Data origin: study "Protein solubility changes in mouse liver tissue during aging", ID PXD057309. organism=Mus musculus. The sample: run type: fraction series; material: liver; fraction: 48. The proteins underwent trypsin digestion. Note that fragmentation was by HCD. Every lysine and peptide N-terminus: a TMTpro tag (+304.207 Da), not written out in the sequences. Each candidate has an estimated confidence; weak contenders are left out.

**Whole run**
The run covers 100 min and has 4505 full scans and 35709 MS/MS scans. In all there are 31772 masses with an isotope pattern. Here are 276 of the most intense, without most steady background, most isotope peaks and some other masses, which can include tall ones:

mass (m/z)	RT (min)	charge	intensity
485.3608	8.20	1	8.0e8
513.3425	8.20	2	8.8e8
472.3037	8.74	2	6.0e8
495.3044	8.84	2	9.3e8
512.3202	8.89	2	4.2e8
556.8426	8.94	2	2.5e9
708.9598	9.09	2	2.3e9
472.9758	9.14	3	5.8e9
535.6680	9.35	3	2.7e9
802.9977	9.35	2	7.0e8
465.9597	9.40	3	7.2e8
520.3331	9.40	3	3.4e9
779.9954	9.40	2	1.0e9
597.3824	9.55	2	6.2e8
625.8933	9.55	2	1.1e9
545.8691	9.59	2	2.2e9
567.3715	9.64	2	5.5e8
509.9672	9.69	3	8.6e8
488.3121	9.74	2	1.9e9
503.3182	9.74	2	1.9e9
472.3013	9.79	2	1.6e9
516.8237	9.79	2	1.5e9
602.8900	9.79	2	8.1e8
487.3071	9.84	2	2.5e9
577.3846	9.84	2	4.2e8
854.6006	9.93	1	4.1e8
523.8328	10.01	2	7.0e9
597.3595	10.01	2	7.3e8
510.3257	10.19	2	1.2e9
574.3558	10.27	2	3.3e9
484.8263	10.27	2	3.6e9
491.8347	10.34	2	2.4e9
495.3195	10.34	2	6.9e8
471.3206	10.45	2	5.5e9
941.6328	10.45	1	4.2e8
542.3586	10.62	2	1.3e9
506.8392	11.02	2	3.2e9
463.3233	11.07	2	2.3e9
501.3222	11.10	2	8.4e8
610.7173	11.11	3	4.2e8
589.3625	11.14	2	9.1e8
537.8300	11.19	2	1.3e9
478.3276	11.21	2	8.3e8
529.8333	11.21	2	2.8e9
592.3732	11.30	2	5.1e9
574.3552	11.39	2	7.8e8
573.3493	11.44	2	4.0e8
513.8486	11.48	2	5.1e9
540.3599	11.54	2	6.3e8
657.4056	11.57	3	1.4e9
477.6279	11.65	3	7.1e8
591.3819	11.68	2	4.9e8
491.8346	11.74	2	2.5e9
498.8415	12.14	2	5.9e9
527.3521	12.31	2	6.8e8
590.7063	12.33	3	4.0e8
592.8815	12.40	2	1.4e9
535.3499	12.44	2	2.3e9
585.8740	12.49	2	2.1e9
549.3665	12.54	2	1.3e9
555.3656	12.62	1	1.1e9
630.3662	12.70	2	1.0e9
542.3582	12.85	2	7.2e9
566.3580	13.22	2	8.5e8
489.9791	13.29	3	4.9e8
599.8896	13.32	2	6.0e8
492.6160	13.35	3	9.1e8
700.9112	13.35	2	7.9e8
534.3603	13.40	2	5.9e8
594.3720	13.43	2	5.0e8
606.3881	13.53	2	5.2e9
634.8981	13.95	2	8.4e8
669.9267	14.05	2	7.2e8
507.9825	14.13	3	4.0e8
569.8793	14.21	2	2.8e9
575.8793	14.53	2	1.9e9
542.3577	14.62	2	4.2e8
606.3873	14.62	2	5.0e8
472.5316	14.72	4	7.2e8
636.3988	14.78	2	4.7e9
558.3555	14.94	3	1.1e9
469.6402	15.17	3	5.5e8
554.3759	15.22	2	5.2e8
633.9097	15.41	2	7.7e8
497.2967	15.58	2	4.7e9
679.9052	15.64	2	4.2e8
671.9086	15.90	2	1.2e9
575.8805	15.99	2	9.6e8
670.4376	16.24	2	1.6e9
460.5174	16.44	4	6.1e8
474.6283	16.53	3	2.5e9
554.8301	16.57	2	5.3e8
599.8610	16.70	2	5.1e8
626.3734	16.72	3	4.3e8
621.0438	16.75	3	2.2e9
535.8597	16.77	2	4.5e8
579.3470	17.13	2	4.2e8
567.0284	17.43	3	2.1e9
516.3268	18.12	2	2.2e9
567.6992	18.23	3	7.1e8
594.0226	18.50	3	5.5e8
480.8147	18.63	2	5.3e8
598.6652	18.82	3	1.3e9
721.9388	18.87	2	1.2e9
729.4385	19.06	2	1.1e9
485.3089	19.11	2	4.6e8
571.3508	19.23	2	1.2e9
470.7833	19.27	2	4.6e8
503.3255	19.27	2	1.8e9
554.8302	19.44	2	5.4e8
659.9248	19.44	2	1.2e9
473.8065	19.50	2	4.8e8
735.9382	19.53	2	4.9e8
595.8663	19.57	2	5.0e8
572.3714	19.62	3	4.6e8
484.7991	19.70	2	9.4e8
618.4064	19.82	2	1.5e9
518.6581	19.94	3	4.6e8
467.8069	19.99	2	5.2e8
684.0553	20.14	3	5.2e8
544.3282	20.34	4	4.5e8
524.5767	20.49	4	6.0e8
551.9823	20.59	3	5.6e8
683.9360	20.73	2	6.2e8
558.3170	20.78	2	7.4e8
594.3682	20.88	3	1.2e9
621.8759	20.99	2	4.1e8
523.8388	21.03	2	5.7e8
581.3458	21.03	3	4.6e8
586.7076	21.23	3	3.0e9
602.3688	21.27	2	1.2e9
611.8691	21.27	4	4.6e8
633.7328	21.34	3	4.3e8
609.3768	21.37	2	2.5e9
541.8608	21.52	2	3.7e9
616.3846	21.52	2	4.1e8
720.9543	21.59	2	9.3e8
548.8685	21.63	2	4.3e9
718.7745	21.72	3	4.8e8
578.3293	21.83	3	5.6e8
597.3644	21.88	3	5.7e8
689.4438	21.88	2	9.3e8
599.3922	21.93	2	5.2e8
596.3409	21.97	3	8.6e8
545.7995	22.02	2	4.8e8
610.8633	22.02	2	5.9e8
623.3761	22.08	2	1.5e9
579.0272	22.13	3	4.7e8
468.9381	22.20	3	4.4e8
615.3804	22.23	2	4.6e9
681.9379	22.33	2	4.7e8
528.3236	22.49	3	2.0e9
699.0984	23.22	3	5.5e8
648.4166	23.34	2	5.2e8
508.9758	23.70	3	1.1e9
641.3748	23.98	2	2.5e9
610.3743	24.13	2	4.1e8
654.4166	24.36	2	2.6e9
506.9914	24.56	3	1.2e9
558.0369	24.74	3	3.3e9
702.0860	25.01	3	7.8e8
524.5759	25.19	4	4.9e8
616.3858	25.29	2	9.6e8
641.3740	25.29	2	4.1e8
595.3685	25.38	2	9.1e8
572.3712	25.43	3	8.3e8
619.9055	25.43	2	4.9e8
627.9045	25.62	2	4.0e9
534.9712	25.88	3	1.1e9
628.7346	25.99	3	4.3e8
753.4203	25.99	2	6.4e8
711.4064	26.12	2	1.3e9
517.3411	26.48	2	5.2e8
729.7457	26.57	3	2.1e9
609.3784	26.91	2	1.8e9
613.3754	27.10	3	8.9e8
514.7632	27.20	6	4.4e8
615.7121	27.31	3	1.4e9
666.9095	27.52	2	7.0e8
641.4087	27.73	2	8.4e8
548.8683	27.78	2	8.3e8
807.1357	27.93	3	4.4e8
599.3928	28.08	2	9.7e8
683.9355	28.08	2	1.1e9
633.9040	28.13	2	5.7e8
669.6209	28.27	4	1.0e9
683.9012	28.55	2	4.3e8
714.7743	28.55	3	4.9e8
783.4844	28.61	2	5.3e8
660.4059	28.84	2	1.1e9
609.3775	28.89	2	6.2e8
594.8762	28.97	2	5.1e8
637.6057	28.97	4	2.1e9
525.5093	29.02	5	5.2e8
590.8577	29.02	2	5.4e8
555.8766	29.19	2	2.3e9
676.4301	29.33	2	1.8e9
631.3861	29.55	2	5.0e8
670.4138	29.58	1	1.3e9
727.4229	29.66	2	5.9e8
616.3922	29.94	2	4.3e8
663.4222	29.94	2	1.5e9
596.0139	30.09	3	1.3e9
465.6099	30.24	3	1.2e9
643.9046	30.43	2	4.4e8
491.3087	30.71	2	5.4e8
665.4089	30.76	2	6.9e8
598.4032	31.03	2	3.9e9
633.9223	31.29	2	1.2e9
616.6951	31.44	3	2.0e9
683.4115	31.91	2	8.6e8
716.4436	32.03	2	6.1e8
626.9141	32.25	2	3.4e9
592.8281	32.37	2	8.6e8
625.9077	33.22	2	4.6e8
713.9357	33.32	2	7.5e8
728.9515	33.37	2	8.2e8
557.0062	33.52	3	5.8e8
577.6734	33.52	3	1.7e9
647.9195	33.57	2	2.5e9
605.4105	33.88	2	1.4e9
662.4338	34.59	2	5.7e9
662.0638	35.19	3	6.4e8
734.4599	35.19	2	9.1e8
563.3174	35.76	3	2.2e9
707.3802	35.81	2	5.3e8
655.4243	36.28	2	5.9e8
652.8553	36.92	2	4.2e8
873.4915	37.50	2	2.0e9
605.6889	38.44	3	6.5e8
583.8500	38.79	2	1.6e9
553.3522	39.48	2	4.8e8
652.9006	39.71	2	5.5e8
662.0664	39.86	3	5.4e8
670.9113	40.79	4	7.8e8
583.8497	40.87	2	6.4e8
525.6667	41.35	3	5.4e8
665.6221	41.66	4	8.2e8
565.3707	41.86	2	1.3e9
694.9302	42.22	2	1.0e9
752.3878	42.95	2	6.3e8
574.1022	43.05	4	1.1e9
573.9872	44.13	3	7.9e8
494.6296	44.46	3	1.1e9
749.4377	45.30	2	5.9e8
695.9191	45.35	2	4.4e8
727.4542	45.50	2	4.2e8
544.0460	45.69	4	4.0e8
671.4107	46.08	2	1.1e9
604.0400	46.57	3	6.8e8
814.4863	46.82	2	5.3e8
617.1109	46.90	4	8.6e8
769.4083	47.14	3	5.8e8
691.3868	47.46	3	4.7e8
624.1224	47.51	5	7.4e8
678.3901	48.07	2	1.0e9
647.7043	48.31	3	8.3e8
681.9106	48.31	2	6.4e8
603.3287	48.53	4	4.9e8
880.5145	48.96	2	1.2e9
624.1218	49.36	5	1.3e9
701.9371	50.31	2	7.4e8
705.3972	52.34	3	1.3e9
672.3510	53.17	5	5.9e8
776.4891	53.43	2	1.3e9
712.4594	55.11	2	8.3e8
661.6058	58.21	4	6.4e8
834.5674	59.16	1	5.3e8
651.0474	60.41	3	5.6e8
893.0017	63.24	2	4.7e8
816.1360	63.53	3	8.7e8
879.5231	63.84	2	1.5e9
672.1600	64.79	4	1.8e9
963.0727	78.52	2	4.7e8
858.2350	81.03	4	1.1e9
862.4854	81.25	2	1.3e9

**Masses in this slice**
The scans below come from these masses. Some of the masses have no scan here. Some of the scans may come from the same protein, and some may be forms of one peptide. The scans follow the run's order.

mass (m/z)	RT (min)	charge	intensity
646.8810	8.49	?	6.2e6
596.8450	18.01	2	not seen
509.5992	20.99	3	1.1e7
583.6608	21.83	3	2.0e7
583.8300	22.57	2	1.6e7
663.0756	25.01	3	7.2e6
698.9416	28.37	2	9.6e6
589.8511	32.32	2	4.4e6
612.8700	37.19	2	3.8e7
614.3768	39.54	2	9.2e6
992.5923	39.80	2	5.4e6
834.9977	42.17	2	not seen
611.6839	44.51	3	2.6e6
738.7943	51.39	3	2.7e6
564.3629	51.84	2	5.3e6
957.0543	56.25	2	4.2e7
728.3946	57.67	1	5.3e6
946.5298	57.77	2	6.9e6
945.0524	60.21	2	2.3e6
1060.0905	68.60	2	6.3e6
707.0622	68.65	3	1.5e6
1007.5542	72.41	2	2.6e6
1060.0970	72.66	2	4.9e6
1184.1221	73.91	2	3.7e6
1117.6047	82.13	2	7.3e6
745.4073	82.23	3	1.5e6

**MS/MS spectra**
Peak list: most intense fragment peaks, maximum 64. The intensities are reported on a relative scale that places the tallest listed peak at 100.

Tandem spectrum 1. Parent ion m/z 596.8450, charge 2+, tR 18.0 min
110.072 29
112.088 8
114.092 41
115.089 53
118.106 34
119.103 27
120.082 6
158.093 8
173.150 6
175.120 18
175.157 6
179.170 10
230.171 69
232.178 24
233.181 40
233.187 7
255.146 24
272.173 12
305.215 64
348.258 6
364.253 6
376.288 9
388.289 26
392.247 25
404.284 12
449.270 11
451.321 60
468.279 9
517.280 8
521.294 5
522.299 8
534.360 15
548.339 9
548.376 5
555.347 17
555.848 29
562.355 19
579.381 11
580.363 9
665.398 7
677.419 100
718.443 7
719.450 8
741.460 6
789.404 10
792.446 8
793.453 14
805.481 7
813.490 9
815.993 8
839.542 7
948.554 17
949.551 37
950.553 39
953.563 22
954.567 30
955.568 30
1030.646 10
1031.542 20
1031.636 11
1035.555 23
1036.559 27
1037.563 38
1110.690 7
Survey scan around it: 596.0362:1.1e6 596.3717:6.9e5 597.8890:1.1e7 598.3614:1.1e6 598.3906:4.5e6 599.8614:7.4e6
Peaks accounted for:
175.120: y1 +R
272.173: y2 +P
789.404: y8
404.284: b1 +V
665.398: b3 +FN
793.453: b5 +AG
158.093: y1-NH3
255.146: y2-NH3
376.288: a1
112.088: immonium R-NH3
120.082: immonium F
305.215: intact tag
Top hit: VFNAGGAPR 0.90
Source protein: Multifunctional protein CAD (Cad, B2RQC6)

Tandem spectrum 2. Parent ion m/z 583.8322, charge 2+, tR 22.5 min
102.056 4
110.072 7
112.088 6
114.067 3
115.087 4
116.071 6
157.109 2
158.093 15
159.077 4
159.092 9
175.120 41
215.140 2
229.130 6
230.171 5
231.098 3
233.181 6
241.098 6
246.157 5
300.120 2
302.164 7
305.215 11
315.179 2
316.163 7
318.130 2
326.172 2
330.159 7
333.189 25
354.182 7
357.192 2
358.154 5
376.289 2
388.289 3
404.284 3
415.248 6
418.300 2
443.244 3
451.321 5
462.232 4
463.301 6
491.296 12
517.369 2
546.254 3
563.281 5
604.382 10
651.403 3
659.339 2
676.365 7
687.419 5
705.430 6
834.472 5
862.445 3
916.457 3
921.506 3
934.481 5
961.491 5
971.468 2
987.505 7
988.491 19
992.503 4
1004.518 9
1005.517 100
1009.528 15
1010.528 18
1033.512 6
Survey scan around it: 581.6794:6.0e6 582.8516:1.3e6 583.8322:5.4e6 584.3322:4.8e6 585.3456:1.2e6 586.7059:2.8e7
Peaks accounted for:
175.120: y1 +R
246.157: y2 +A
333.189: y3 +S
462.232: y4 +E
563.281: y5 +T
676.365: y6 +L
491.296: b1 +W
604.382: b2 +L
705.430: b3 +T
834.472: b4 +E
921.506: b5 +S
157.109: y1-H2O
158.093: y1-NH3
229.130: y2-NH3
315.179: y3-H2O
316.163: y3-NH3
546.254: y5-NH3
659.339: y6-NH3
687.419: b3-H2O
463.301: a1
300.120: int TES-H2O
318.130: int TES
102.056: immonium E
112.088: immonium R-NH3
159.092: immonium W
305.215: intact tag
Top hit: WLTESAR 0.98
Source protein: Solute carrier family 22 (organic cation transporter), member 26 (Slc22a26, Q91WJ2)

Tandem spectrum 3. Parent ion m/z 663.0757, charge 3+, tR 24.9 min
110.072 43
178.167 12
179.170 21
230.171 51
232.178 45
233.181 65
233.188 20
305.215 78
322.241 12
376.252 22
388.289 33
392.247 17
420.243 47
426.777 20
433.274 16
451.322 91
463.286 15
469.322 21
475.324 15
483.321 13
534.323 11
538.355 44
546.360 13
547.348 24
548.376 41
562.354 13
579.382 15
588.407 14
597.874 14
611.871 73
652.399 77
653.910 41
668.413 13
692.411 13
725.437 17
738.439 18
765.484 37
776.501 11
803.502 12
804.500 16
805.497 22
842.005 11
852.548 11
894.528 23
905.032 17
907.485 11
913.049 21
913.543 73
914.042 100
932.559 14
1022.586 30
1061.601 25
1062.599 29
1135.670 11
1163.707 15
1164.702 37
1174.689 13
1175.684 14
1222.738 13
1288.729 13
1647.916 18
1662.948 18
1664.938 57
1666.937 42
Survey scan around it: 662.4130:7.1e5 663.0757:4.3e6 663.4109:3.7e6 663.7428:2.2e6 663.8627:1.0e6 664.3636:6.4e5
Peaks accounted for:
451.322: y1 +K
538.355: y2 +S
652.399: y3 +N
765.484: y4 +I
894.528: y5 +E
1022.586: y6 +Q
1135.670: y7 +I
420.243: b1 +D
852.548: b2 +K
426.777: b2++
483.321: b3++ +I
547.348: b4++ +Q
1222.738: b5 +E
611.871: b5++
668.413: b6++ +I
725.437: b7++ +N
392.247: a1
803.502: int KIQE
305.215: intact tag
Top hit: DKIQEINSK 0.99
Source protein: Laminin subunit alpha-4 (Lama4, P97927)

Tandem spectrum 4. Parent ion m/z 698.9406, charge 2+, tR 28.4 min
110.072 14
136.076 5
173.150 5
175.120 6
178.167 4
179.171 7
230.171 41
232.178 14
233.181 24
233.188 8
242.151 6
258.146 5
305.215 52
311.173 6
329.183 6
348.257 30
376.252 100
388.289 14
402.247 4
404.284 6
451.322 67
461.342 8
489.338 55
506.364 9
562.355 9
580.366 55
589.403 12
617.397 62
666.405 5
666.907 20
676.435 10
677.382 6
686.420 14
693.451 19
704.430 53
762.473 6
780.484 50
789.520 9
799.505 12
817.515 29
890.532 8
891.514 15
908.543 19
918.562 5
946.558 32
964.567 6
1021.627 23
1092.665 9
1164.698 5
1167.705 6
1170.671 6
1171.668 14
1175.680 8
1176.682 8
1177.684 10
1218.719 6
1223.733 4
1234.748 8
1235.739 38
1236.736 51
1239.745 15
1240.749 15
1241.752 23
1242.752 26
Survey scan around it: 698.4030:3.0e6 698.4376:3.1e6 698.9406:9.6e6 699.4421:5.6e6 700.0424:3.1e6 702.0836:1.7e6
Peaks accounted for:
451.322: y1 +K
580.366: y2 +E
693.451: y3 +I
780.484: y4 +S
908.543: y5 +Q
1021.627: y6 +L
376.252: b1 +A
489.338: b2 +L
617.397: b3 +Q
704.430: b4 +S
817.515: b5 +I
946.558: b6 +E
562.355: y2-H2O
762.473: y4-H2O
890.532: y5-H2O
891.514: y5-NH3
686.420: b4-H2O
799.505: b5-H2O
348.257: a1
461.342: a2
589.403: a3
676.435: a4
789.520: a5
918.562: a6
242.151: int LQ
311.173: int LQS-H2O
329.183: int LQS
305.215: intact tag
Top hit: ALQSIEK 0.99
Source protein: Transmembrane protein 205 (Tmem205, Q91XE8)

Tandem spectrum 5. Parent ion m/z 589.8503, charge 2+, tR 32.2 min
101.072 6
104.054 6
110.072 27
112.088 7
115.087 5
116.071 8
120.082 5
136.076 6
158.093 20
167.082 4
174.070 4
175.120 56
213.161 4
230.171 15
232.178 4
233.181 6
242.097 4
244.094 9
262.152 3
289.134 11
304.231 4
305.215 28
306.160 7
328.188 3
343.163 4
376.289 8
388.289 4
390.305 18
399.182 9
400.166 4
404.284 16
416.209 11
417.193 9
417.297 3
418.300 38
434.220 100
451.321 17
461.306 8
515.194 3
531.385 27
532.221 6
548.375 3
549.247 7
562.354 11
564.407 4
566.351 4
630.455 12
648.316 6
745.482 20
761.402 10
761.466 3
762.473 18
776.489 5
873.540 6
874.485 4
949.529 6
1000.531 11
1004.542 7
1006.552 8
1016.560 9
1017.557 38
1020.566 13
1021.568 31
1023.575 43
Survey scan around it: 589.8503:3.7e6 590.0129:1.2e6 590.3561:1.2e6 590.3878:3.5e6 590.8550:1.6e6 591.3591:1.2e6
Peaks accounted for:
175.120: y1 +R
306.160: y2 +M
434.220: y3 +Q
549.247: y4 +D
648.316: y5 +V
761.402: y6 +L
418.300: b1 +L
531.385: b2 +L
630.455: b3 +V
745.482: b4 +D
873.540: b5 +Q
158.093: y1-NH3
289.134: y2-NH3
416.209: y3-H2O
417.193: y3-NH3
532.221: y4-NH3
390.305: a1
213.161: int LV
244.094: int DQ
328.188: int LVD
343.163: int VDQ
101.072: immonium Q
104.054: immonium M
112.088: immonium R-NH3
305.215: intact tag
Top hit: LLVDQMR 0.99
Source protein: Integrator complex subunit 8 (Ints8, Q80V86)

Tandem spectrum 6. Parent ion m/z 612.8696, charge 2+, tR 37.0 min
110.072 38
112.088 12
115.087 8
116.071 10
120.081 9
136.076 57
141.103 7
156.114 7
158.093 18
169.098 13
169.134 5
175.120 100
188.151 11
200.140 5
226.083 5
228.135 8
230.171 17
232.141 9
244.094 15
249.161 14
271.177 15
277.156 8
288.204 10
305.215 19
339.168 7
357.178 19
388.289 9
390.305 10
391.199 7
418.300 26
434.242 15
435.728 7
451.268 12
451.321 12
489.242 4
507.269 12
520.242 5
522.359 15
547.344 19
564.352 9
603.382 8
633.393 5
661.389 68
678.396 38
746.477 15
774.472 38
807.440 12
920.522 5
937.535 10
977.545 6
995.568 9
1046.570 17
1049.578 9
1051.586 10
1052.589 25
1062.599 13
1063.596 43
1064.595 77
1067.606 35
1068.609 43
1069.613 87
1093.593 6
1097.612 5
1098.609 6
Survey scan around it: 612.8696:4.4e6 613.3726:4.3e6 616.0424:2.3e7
Peaks accounted for:
175.120: y1 +R
288.204: y2 +L
451.268: y3 +Y
564.352: y4 +I
678.396: y5 +N
807.440: y6 +E
418.300: b1 +I
547.344: b2 +E
661.389: b3 +N
774.472: b4 +I
937.535: b5 +Y
158.093: y1-NH3
271.177: y2-NH3
434.242: y3-NH3
390.305: a1
633.393: a3
746.477: a4
339.168: int ENI-H2O
357.178: int ENI
391.199: int NIY
520.242: int ENIY
112.088: immonium R-NH3
136.076: immonium Y
305.215: intact tag
Top hit: IENIYLR 0.90; alternatively IENIYIR 0.05
The sequence fits with Ile and with Leu.
Source protein: Long-chain-fatty-acid--CoA ligase 1 (Acsl1, P41216) (or a close relative)

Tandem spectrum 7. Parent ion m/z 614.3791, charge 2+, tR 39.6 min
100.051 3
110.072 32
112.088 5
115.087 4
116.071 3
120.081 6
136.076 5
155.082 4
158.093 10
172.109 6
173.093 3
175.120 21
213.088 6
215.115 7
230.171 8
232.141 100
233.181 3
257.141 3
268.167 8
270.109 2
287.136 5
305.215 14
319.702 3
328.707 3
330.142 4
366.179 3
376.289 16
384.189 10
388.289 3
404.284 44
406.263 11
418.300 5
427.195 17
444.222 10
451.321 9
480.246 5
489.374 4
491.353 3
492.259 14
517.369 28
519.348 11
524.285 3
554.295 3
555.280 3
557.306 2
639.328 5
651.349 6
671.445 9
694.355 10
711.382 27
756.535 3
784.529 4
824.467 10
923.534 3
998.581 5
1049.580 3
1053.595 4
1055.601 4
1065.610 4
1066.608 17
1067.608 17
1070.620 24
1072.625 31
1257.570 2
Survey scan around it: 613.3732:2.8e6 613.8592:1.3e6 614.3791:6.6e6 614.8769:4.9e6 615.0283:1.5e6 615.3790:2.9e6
Peaks accounted for:
175.120: y1 +R
232.141: y2 +G
444.222: y4 +PD
557.306: y5 +L
711.382: y7 +PG
824.467: y8 +I
404.284: b1 +V
517.369: b2 +I
671.445: b4 +PG
784.529: b5 +L
158.093: y1-NH3
215.115: y2-NH3
330.142: y3-NH3
427.195: y4-NH3
694.355: y7-NH3
376.289: a1
489.374: a2
756.535: a5
155.082: int PG
213.088: int PD
268.167: int IPG
270.109: int PDG
480.246: int PGLPD
112.088: immonium R-NH3
305.215: intact tag
Top hit: VIPGLPDGR 0.99
Source protein: Multifunctional protein CAD (Cad, B2RQC6)

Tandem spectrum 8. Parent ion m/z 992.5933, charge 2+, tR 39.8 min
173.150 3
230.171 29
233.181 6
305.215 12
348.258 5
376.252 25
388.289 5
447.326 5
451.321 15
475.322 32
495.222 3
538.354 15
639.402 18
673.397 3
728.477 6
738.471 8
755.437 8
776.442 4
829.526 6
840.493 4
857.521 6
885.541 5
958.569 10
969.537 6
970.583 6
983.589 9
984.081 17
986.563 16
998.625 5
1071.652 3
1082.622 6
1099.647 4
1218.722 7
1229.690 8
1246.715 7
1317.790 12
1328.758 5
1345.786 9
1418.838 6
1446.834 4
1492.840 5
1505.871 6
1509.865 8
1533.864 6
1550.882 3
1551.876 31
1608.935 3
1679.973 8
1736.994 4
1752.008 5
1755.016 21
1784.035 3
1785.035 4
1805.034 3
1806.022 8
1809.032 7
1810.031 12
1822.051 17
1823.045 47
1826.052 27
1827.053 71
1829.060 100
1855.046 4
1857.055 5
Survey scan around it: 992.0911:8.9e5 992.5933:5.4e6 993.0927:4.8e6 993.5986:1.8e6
Peaks accounted for:
451.321: y1 +K
538.354: y2 +S
639.402: y3 +T
738.471: y4 +V
885.541: y5 +F
998.625: y6 +L
1509.865: y10
755.437: y10++
1608.935: y11 +V
376.252: b1 +A
475.322: b2 +V
728.477: b4 +PR
857.521: b5 +E
986.563: b6 +E
1099.647: b7 +L
1246.715: b8 +F
1345.786: b9 +V
673.397: b9++
1446.834: b10 +T
1533.864: b11 +S
1492.840: y10-NH3
840.493: b5-NH3
969.537: b6-NH3
1082.622: b7-NH3
1229.690: b8-NH3
1328.758: b9-NH3
348.258: a1
447.326: a2
829.526: a5
958.569: a6
1071.652: a7
1218.722: a8
1317.790: a9
1418.838: a10
1505.871: a11
983.589: precursor-H2O++
984.081: precursor-NH3++
305.215: intact tag
Top hit: AVPREELFVTSK 0.99
Source protein: Aldo-keto reductase family 1 member A1 (Akr1a1, Q9JII6)

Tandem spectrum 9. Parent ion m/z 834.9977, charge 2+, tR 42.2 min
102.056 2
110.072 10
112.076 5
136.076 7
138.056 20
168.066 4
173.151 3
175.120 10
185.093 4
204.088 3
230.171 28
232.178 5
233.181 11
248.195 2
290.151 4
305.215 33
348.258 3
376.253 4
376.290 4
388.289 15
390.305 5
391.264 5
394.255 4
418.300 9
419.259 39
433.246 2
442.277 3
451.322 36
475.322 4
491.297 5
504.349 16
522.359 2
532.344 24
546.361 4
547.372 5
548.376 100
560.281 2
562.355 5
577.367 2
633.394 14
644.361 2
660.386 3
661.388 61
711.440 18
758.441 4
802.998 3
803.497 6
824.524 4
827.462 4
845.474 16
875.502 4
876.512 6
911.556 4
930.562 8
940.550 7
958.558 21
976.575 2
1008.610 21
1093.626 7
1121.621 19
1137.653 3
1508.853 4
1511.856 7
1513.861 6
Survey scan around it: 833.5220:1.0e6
Peaks accounted for:
451.322: y1 +K
548.376: y2 +P
711.440: y3 +Y
824.524: y4 +L
911.556: y5 +S
1008.610: y6 +P
1137.653: y7 +E
419.259: b1 +N
532.344: b2 +I
661.388: b3 +E
758.441: b4 +P
845.474: b5 +S
958.558: b6 +L
1121.621: b7 +Y
644.361: b3-NH3
827.462: b5-H2O
940.550: b6-H2O
391.264: a1
504.349: a2
633.394: a3
930.562: a6
1093.626: a7
185.093: int PS
102.056: immonium E
136.076: immonium Y
305.215: intact tag
Top hit: NIEPSLYPK 0.99
Source protein: RNA polymerase II-associated protein 3 (Rpap3, Q9D706)

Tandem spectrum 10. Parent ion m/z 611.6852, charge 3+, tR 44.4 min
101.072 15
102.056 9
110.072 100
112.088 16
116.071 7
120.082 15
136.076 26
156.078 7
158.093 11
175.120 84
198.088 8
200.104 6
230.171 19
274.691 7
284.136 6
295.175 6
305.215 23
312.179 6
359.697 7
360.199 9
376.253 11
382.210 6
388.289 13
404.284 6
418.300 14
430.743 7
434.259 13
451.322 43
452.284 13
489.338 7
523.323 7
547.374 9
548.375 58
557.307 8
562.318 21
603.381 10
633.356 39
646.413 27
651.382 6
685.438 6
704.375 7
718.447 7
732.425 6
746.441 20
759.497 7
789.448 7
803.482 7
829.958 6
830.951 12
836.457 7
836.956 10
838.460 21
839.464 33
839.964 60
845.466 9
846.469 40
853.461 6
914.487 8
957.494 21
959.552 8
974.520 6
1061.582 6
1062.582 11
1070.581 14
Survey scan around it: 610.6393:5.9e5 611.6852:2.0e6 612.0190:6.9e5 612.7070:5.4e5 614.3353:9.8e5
Peaks accounted for:
175.120: y1 +R
974.520: y7
434.259: b1 +E
562.318: b2 +Q
633.356: b3 +A
746.441: b4 +L
158.093: y1-NH3
957.494: y7-NH3
1070.581: y8-NH3
718.447: a4
101.072: immonium Q
102.056: immonium E
112.088: immonium R-NH3
305.215: intact tag
Top hit: EQALLSQELWRR 0.90
Source protein: Hydroxyproline dehydrogenase (Prodh2, Q8VCZ9)
Looks chimeric with: ALNEGGLQSIPK (3+, m/z 612.37): y1 451.322, b2 489.338, y2 548.375, b3 603.381, b4 732.425, b5 789.448, b6 846.469, b7 959.552

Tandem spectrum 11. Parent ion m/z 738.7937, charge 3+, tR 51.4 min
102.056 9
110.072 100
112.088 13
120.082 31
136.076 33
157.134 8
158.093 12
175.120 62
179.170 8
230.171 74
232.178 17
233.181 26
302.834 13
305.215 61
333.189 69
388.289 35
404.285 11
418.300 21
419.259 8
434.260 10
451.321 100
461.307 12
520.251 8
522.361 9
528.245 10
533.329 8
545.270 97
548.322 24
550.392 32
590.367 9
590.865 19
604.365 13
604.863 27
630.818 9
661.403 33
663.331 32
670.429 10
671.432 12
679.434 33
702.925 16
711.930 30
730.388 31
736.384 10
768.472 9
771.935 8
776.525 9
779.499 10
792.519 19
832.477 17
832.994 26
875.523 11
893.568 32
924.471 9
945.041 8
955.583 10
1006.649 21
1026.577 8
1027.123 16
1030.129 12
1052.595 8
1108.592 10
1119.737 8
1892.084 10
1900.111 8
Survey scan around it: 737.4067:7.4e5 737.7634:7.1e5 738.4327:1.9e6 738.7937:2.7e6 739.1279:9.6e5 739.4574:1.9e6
Peaks accounted for:
451.321: y1 +K
550.392: y2 +V
679.434: y3 +E
792.519: y4 +I
893.568: y5 +T
1006.649: y6 +L
1119.737: y7 +I
776.525: y8++ +K
419.259: b1 +N
663.331: b3 +ED
548.322: b4++ +K
604.863: b5++ +I
661.403: b6++ +L
711.930: b7++ +T
768.472: b8++ +I
832.994: b9++ +E
702.925: b7-H2O++
102.056: immonium E
305.215: intact tag
Top hit: NEDKILTIEVK 0.99
Source protein: DnaJ homolog subfamily B member 1 (Dnajb1, Q9QYJ3)

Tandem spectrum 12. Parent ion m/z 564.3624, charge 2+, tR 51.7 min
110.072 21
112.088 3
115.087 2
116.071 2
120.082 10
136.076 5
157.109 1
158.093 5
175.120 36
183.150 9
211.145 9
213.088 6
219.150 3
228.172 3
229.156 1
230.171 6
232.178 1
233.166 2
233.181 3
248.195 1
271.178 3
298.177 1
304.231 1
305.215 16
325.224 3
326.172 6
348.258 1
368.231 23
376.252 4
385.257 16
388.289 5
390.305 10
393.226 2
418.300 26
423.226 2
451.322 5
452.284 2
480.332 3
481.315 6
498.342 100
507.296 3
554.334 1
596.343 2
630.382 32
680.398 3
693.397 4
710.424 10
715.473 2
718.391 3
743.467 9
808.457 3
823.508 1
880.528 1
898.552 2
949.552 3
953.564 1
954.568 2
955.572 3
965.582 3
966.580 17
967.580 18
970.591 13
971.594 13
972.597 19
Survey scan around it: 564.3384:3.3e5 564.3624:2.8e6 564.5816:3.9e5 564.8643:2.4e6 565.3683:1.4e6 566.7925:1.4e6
Peaks accounted for:
175.120: y1 +R
385.257: y3 +PL
498.342: y4 +I
710.424: y6 +PD
418.300: b1 +L
630.382: b3 +PD
743.467: b4 +I
157.109: y1-H2O
158.093: y1-NH3
271.178: y2-NH3
368.231: y3-NH3
480.332: y4-H2O
481.315: y4-NH3
596.343: y5-NH3
693.397: y6-NH3
390.305: a1
715.473: a4
183.150: int IP-CO
211.145: int IP
213.088: int PD
326.172: int PDI
423.226: int PDIP
112.088: immonium R-NH3
305.215: intact tag
Top hit: LPDIPLR 0.90
Source protein: Integrator complex subunit 8 (Ints8, Q80V86)

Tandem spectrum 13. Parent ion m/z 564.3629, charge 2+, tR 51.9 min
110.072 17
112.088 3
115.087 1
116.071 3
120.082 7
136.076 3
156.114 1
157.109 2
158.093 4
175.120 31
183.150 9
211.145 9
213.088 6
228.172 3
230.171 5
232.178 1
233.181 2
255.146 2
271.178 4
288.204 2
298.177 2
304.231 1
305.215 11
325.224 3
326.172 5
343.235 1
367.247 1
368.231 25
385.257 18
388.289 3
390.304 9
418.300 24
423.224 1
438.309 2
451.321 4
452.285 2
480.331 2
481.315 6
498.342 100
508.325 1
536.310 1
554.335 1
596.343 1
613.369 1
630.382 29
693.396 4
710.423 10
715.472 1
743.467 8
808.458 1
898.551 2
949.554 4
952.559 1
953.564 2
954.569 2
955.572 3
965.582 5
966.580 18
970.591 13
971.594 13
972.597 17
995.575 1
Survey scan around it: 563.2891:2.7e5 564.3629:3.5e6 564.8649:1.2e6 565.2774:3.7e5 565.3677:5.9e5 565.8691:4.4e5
Same precursor as scan 12 and at about the same time. Shared peaks include scan 12's b1, b3, b4, y1, y3, y4 and y6.
Peaks accounted for:
175.120: y1 +R
288.204: y2 +L
385.257: y3 +P
498.342: y4 +I
613.369: y5 +D
710.423: y6 +P
418.300: b1 +L
630.382: b3 +PD
743.467: b4 +I
157.109: y1-H2O
158.093: y1-NH3
271.178: y2-NH3
367.247: y3-H2O
368.231: y3-NH3
480.331: y4-H2O
481.315: y4-NH3
596.343: y5-NH3
693.396: y6-NH3
390.304: a1
715.472: a4
183.150: int IP-CO
211.145: int IP
213.088: int PD
326.172: int PDI
423.224: int PDIP
536.310: int PDIPL
112.088: immonium R-NH3
305.215: intact tag
Top hit: LPDIPLR 0.99
Source protein: Integrator complex subunit 8 (Ints8, Q80V86)

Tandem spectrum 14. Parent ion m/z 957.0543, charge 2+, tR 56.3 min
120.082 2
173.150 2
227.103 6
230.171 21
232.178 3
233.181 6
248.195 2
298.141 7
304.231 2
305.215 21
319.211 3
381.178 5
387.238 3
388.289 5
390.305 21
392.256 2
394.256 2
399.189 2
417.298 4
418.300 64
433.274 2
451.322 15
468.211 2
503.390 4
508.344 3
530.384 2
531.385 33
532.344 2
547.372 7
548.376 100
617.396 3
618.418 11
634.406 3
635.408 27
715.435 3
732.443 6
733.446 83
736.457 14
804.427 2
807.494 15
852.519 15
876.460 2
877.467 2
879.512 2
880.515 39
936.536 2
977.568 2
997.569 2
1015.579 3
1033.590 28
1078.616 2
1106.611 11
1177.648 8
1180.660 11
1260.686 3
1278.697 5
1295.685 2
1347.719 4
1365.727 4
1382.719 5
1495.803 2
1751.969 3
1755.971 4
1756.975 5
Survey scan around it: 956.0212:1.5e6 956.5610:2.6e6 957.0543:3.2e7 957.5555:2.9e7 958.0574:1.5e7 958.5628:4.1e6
Peaks accounted for:
451.322: y1 +K
548.376: y2 +P
635.408: y3 +S
736.457: y4 +T
807.494: y5 +A
936.536: y6 +E
1033.590: y7 +P
1180.660: y8 +F
1295.685: y9 +D
1382.719: y10 +S
1495.803: y11 +I
418.300: b1 +L
531.385: b2 +I
618.418: b3 +S
733.446: b4 +D
880.515: b5 +F
977.568: b6 +P
1106.611: b7 +E
1177.648: b8 +A
1278.697: b9 +T
1365.727: b10 +S
617.396: y3-H2O
1015.579: y7-H2O
715.435: b4-H2O
1260.686: b9-H2O
1347.719: b10-H2O
390.305: a1
503.390: a2
852.519: a5
1078.616: a7
227.103: int PE
298.141: int PEA
399.189: int PEAT
120.082: immonium F
305.215: intact tag
Top hit: LISDFPEATSPK 0.99
Source protein: Kininogen-1 (Kng1, O08677)

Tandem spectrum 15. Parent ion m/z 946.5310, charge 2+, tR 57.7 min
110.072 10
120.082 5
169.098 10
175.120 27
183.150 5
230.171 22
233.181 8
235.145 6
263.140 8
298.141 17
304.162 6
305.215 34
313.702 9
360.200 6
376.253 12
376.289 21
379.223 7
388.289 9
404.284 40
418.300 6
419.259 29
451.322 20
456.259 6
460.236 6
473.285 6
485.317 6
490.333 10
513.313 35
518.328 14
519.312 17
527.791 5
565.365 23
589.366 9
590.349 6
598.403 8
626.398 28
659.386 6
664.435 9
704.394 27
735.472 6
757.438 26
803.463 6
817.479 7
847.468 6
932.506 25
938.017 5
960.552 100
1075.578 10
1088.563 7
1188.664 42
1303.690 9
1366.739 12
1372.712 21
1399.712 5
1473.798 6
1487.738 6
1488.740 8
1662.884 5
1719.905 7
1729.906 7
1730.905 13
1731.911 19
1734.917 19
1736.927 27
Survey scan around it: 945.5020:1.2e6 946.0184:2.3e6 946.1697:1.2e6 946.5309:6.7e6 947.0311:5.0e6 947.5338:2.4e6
Peaks accounted for:
175.120: y1 +R
360.200: y3 +GQ
473.285: y4 +L
659.386: y6 +SV
847.468: y8 +ST
960.552: y9 +L
1075.578: y10 +D
1188.664: y11 +I
1303.690: y12 +D
1473.798: y14 +VA
419.259: b1 +N
518.328: b2 +V
589.366: b3 +A
704.394: b4 +D
817.479: b5 +I
932.506: b6 +D
456.259: y4-NH3
490.333: a2
938.017: precursor-NH3++
305.215: intact tag
Top hit: NVADIDLSTSVLGQR 0.99
Source protein: 2-Hydroxyacid oxidase 1 (Hao1, Q9WU19)

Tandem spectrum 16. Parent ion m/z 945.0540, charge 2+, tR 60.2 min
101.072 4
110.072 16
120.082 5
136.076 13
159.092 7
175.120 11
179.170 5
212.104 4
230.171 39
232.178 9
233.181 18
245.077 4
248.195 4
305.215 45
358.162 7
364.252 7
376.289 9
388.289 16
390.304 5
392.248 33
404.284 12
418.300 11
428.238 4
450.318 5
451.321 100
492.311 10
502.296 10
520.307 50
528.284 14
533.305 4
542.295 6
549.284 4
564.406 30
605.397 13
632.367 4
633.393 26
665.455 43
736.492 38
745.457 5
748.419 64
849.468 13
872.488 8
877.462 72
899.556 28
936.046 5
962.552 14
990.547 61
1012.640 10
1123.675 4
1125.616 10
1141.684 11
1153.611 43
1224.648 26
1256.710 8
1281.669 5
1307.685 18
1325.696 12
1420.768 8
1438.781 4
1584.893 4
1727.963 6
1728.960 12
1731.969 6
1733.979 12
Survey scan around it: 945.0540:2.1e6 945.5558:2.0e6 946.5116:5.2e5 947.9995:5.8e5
Peaks accounted for:
451.321: y1 +K
564.406: y2 +I
665.455: y3 +T
736.492: y4 +A
899.556: y5 +Y
1012.640: y6 +L
1141.684: y7 +E
1256.710: y8 +D
392.248: b1 +S
520.307: b2 +Q
633.393: b3 +I
748.419: b4 +D
877.462: b5 +E
990.547: b6 +L
1153.611: b7 +Y
1224.648: b8 +A
1325.696: b9 +T
1438.781: b10 +I
1123.675: y7-H2O
502.296: b2-H2O
1307.685: b9-H2O
1420.768: b10-H2O
364.252: a1
492.311: a2
605.397: a3
849.468: a5
962.552: a6
1125.616: a7
936.046: precursor-H2O++
245.077: int DE
358.162: int IDE
101.072: immonium Q
136.076: immonium Y
305.215: intact tag
Top hit: SQIDELYATIK 0.99
Source protein: Long-chain-fatty-acid--CoA ligase 1 (Acsl1, P41216)

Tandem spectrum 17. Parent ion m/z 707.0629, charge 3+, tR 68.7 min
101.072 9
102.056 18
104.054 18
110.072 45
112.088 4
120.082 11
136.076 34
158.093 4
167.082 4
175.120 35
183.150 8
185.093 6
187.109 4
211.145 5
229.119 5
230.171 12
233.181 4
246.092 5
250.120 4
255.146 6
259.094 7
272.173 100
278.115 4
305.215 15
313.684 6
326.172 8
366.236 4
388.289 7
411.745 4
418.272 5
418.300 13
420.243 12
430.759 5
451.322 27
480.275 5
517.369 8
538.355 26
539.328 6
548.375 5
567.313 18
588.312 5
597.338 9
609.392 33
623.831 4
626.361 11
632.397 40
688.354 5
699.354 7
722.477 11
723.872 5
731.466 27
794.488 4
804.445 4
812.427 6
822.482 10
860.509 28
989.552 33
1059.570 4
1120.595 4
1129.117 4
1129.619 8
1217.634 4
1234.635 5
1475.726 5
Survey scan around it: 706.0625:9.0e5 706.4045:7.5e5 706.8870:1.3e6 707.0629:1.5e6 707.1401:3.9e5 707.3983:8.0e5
Peaks accounted for:
451.322: y1 +K
538.355: y2 +S
609.392: y3 +A
722.477: y4 +L
418.300: b1 +L
517.369: b2 +V
632.397: b3 +D
731.466: b4 +V
860.509: b5 +E
989.552: b6 +E
1120.595: b7 +M
1234.635: b8 +N
102.056: immonium E
104.054: immonium M
136.076: immonium Y
305.215: intact tag
Top hit: LVDVEEMNYLASK 0.99
Source protein: Long-chain-fatty-acid--CoA ligase 1 (Acsl1, P41216)

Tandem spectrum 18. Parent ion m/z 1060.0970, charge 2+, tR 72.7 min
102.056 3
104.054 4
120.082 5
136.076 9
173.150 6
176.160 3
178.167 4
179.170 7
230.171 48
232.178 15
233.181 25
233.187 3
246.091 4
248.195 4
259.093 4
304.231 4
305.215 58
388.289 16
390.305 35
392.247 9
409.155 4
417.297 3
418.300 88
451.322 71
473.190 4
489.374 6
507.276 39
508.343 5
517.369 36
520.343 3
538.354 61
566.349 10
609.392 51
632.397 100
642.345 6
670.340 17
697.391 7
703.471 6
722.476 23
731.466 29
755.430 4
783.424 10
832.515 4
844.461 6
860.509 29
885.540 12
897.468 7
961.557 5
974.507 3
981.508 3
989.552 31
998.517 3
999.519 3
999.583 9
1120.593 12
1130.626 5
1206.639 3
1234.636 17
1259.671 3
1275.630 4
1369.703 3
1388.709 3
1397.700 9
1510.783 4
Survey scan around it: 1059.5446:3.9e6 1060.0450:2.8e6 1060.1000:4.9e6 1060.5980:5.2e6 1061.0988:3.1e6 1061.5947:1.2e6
The same neutral mass as scan 17, in a different charge state, but 4 min later. Recurring here: scan 17's b5, b6, b7, b8, y1, y2, y3 and y4.
Peaks accounted for:
451.322: y1 +K
538.354: y2 +S
609.392: y3 +A
722.476: y4 +L
885.540: y5 +Y
999.583: y6 +N
1130.626: y7 +M
1259.671: y8 +E
1388.709: y9 +E
418.300: b1 +L
517.369: b2 +V
632.397: b3 +D
731.466: b4 +V
860.509: b5 +E
989.552: b6 +E
1120.593: b7 +M
1234.636: b8 +N
1397.700: b9 +Y
1510.783: b10 +L
520.343: y2-H2O
390.305: a1
489.374: a2
703.471: a4
832.515: a5
961.557: a6
1206.639: a8
1369.703: a9
246.091: int MN
259.093: int EE
409.155: int MNY
473.190: int DVEE
102.056: immonium E
104.054: immonium M
136.076: immonium Y
305.215: intact tag
Top hit: LVDVEEMNYLASK 0.90
Source protein: Long-chain-fatty-acid--CoA ligase 1 (Acsl1, P41216)

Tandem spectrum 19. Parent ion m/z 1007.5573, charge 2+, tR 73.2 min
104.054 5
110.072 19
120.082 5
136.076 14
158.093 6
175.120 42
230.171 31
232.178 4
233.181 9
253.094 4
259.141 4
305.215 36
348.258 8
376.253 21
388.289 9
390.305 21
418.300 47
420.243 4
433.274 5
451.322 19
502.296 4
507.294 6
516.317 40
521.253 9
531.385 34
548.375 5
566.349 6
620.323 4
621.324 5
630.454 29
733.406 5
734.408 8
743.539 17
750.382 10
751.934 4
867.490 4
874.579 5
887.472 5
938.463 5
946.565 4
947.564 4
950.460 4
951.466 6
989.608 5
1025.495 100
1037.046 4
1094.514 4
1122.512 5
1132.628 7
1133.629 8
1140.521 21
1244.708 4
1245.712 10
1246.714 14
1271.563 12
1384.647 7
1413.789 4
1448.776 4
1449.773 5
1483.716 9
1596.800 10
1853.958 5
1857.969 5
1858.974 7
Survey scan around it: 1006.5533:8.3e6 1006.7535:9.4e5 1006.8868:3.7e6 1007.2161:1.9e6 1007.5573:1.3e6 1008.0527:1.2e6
Peaks accounted for:
175.120: y1 +R
516.317: y4 +LVE
938.463: y8
1025.495: y9 +S
1140.521: y10 +D
1271.563: y11 +M
1384.647: y12 +I
1483.716: y13 +V
1596.800: y14 +I
418.300: b1 +I
531.385: b2 +I
630.454: b3 +V
743.539: b4 +I
874.579: b5 +M
989.608: b6 +D
158.093: y1-NH3
1122.512: y10-H2O
390.305: a1
104.054: immonium M
136.076: immonium Y
305.215: intact tag
Top hit: IIVIMDSYGSDLVER 0.99
Source protein: Long-chain-fatty-acid--CoA ligase 1 (Acsl1, P41216)

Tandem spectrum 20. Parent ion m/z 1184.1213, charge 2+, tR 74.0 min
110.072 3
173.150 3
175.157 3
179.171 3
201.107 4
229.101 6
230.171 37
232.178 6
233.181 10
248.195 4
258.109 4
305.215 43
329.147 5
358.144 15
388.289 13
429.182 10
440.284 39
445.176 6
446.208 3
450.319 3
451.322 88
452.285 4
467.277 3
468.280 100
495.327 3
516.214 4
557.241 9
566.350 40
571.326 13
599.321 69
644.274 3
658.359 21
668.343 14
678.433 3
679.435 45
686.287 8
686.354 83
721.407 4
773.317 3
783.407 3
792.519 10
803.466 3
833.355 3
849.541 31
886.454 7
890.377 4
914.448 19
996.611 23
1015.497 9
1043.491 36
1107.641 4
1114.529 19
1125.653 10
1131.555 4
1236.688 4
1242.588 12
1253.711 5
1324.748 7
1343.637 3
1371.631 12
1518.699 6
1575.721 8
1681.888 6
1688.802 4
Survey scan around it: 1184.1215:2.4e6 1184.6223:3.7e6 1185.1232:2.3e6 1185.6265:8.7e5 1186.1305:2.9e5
Peaks accounted for:
451.322: y1 +K
566.350: y2 +D
679.435: y3 +L
792.519: y4 +I
849.541: y5 +G
996.611: y6 +F
1125.653: y7 +E
1253.711: y8 +Q
1324.748: y9 +A
1681.888: y12 +PME
468.280: b1 +Y
599.321: b2 +M
686.354: b3 +S
783.407: b4 +P
914.448: b5 +M
1043.491: b6 +E
1114.529: b7 +A
1242.588: b8 +Q
1371.631: b9 +E
1518.699: b10 +F
1575.721: b11 +G
1688.802: b12 +I
1107.641: y7-H2O
1236.688: y8-NH3
668.343: b3-H2O
440.284: a1
571.326: a2
658.359: a3
886.454: a5
1015.497: a6
1343.637: a9
201.107: int PM-CO
229.101: int PM
258.109: int QE
329.147: int EAQ
358.144: int PME
429.182: int PMEA
445.176: int SPME
557.241: int PMEAQ
686.287: int PMEAQE
305.215: intact tag
Top hit: YMSPMEAQEFGILDK 0.99
Source protein: ATP-dependent Clp protease proteolytic subunit, mitochondrial (Clpp, O88696)

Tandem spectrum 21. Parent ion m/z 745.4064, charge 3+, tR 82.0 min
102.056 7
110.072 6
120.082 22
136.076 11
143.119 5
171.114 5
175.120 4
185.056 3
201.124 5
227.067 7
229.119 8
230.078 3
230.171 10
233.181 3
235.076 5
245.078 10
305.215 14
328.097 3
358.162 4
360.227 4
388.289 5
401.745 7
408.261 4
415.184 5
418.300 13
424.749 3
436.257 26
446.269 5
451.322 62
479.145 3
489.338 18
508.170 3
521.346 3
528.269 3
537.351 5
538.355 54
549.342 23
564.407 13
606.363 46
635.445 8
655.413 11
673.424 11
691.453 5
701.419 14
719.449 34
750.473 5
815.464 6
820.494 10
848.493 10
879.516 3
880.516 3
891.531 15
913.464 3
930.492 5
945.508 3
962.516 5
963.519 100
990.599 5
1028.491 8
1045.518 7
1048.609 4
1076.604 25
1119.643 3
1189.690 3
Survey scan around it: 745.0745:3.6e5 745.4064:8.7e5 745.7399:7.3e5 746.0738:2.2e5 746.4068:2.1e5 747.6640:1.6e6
Peaks accounted for:
451.322: y1 +K
538.355: y2 +S
701.419: y3 +Y
815.464: y4 +N
930.492: y5 +D
1045.518: y6 +D
436.257: b1 +M
549.342: b2 +I
606.363: b3 +G
719.449: b4 +L
848.493: b5 +E
963.519: b6 +D
1076.604: b7 +L
1189.690: b8 +I
913.464: y5-NH3
1028.491: y6-NH3
945.508: b6-H2O
408.261: a1
521.346: a2
691.453: a4
1048.609: a7
143.119: int IG-CO
171.114: int IG
201.124: int DL-CO
227.067: int ED-H2O
229.119: int DL
230.078: int DN
245.078: int ED
358.162: int LED
415.184: int GLED
508.170: int DDNY
102.056: immonium E
136.076: immonium Y
305.215: intact tag
Top hit: MIGLEDLIDDNYSK 0.99
Source protein: FGGY carbohydrate kinase domain-containing protein (Fggy, A2AJL3)
Looks chimeric with: IAPSFAVESM(ox)EDALK (3+, m/z 744.75): b2 489.338, y2 564.407, y3 635.445, b4 673.424, y4 750.473, b5 820.494, y5 879.516, b6 891.531, b7 990.599, b8 1119.643

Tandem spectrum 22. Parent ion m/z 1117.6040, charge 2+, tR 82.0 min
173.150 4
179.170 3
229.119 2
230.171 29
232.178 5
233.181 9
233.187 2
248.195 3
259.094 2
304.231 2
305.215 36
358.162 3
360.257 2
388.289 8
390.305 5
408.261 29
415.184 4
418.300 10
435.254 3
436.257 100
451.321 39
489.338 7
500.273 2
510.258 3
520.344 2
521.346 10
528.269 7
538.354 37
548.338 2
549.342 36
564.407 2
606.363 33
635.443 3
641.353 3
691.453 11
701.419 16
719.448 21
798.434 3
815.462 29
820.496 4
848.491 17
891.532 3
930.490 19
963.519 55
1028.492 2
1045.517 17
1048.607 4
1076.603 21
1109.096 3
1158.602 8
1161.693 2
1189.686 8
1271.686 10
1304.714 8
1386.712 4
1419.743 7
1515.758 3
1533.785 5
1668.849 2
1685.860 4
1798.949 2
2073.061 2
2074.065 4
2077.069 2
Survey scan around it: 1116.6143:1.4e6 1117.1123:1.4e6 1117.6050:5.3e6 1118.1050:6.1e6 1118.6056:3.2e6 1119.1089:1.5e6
Same neutral mass as scan 21, at another charge and at about the same time. Recurring here: scan 21's b7, b8, y1, y2, y3, y4, y5 and y6.
Peaks accounted for:
451.321: y1 +K
538.354: y2 +S
701.419: y3 +Y
815.462: y4 +N
930.490: y5 +D
1045.517: y6 +D
1158.602: y7 +I
1271.686: y8 +L
1386.712: y9 +D
1515.758: y10 +E
1685.860: y12 +GL
1798.949: y13 +I
436.257: b1 +M
549.342: b2 +I
606.363: b3 +G
719.448: b4 +L
848.491: b5 +E
963.519: b6 +D
1076.603: b7 +L
1189.686: b8 +I
1304.714: b9 +D
1419.743: b10 +D
1533.785: b11 +N
520.344: y2-H2O
798.434: y4-NH3
1028.492: y6-NH3
1668.849: y12-NH3
408.261: a1
521.346: a2
691.453: a4
820.496: a5
1048.607: a7
1161.693: a8
1109.096: precursor-NH3++
229.119: int DL
358.162: int LED
415.184: int GLED
305.215: intact tag
Top hit: MIGLEDLIDDNYSK 0.99
Source protein: FGGY carbohydrate kinase domain-containing protein (Fggy, A2AJL3)

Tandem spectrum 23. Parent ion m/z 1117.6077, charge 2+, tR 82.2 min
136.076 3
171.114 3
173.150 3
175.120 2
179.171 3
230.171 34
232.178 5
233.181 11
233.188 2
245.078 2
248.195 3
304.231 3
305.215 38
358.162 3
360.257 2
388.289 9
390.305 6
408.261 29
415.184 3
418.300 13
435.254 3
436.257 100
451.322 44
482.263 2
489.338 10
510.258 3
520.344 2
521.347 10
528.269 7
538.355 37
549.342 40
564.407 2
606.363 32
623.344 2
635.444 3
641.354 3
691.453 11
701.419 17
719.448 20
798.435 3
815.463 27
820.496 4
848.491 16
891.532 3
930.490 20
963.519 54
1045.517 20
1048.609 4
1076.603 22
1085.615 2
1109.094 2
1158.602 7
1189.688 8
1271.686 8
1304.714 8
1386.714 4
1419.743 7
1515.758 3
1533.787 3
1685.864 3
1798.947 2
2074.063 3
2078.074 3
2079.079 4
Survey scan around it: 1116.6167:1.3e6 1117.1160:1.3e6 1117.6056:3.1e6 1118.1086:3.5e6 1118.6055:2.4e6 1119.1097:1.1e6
Same neutral mass as scan 21, at another charge and at about the same time. The peaks in common include that scan's b7, b8, y1, y2, y3, y4, y5 and y6.
Peaks accounted for:
451.322: y1 +K
538.355: y2 +S
701.419: y3 +Y
815.463: y4 +N
930.490: y5 +D
1045.517: y6 +D
1158.602: y7 +I
1271.686: y8 +L
1386.714: y9 +D
1515.758: y10 +E
1685.864: y12 +GL
1798.947: y13 +I
436.257: b1 +M
549.342: b2 +I
606.363: b3 +G
719.448: b4 +L
848.491: b5 +E
963.519: b6 +D
1076.603: b7 +L
1189.688: b8 +I
1304.714: b9 +D
1419.743: b10 +D
1533.787: b11 +N
520.344: y2-H2O
798.435: y4-NH3
408.261: a1
521.347: a2
691.453: a4
820.496: a5
1048.609: a7
1109.094: precursor-NH3++
171.114: int IG
245.078: int ED
358.162: int LED
415.184: int GLED
136.076: immonium Y
305.215: intact tag
Top hit: MIGLEDLIDDNYSK 0.99
Source protein: FGGY carbohydrate kinase domain-containing protein (Fggy, A2AJL3)

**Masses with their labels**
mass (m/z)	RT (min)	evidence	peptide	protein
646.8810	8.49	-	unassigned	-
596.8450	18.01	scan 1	VFNAGGAPR	Cad
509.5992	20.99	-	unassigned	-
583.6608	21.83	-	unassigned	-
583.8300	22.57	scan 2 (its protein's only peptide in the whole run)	WLTESAR	Slc22a26 (rests on one peptide)
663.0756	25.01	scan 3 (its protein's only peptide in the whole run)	DKIQEINSK	Lama4 (rests on one peptide)
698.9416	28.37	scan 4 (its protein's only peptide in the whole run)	ALQSIEK	Tmem205 (rests on one peptide)
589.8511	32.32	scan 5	LLVDQMR	Ints8
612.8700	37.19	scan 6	IENIYLR	Acsl1 (or a close relative)
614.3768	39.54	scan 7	VIPGLPDGR	Cad
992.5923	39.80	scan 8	AVPREELFVTSK	Akr1a1
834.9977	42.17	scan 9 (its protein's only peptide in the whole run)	NIEPSLYPK	Rpap3 (rests on one peptide)
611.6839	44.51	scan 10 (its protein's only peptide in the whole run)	EQALLSQELWRR	Prodh2 (rests on one peptide)
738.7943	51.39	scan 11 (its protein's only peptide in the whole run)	NEDKILTIEVK	Dnajb1 (rests on one peptide)
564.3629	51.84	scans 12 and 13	LPDIPLR	Ints8
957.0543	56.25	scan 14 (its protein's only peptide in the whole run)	LISDFPEATSPK	Kng1 (rests on one peptide)
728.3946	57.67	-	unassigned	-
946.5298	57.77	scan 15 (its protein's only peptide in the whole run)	NVADIDLSTSVLGQR	Hao1 (rests on one peptide)
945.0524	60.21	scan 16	SQIDELYATIK	Acsl1
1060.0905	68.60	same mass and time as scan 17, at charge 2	LVDVEEMNYLASK	Acsl1
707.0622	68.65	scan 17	LVDVEEMNYLASK	Acsl1
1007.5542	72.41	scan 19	IIVIMDSYGSDLVER	Acsl1
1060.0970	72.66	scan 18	LVDVEEMNYLASK	Acsl1
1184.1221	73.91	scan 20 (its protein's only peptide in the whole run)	YMSPMEAQEFGILDK	Clpp (rests on one peptide)
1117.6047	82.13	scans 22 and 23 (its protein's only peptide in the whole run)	MIGLEDLIDDNYSK	Fggy (rests on one peptide)
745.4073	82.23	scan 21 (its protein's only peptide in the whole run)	MIGLEDLIDDNYSK	Fggy (rests on one peptide)

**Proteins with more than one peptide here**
- Scans 1 and 7: 2 peptides of Multifunctional protein CAD (Cad, B2RQC6). These scans cover residues 169-177 and 1840-1848 of its 2225 residues.
- Scans 5, 12 and 13: 2 peptides of Integrator complex subunit 8 (Ints8, Q80V86). These scans cover residues 476-482 and 650-656 of its 995 residues.
- Scans 6, 16, 17, 18 and 19: 4 peptides of Long-chain-fatty-acid--CoA ligase 1 (Acsl1, P41216). These scans cover residues 224-238, 492-504, 574-580 and 688-698 of its 699 residues. 1 of the peptides could also come from a close relative.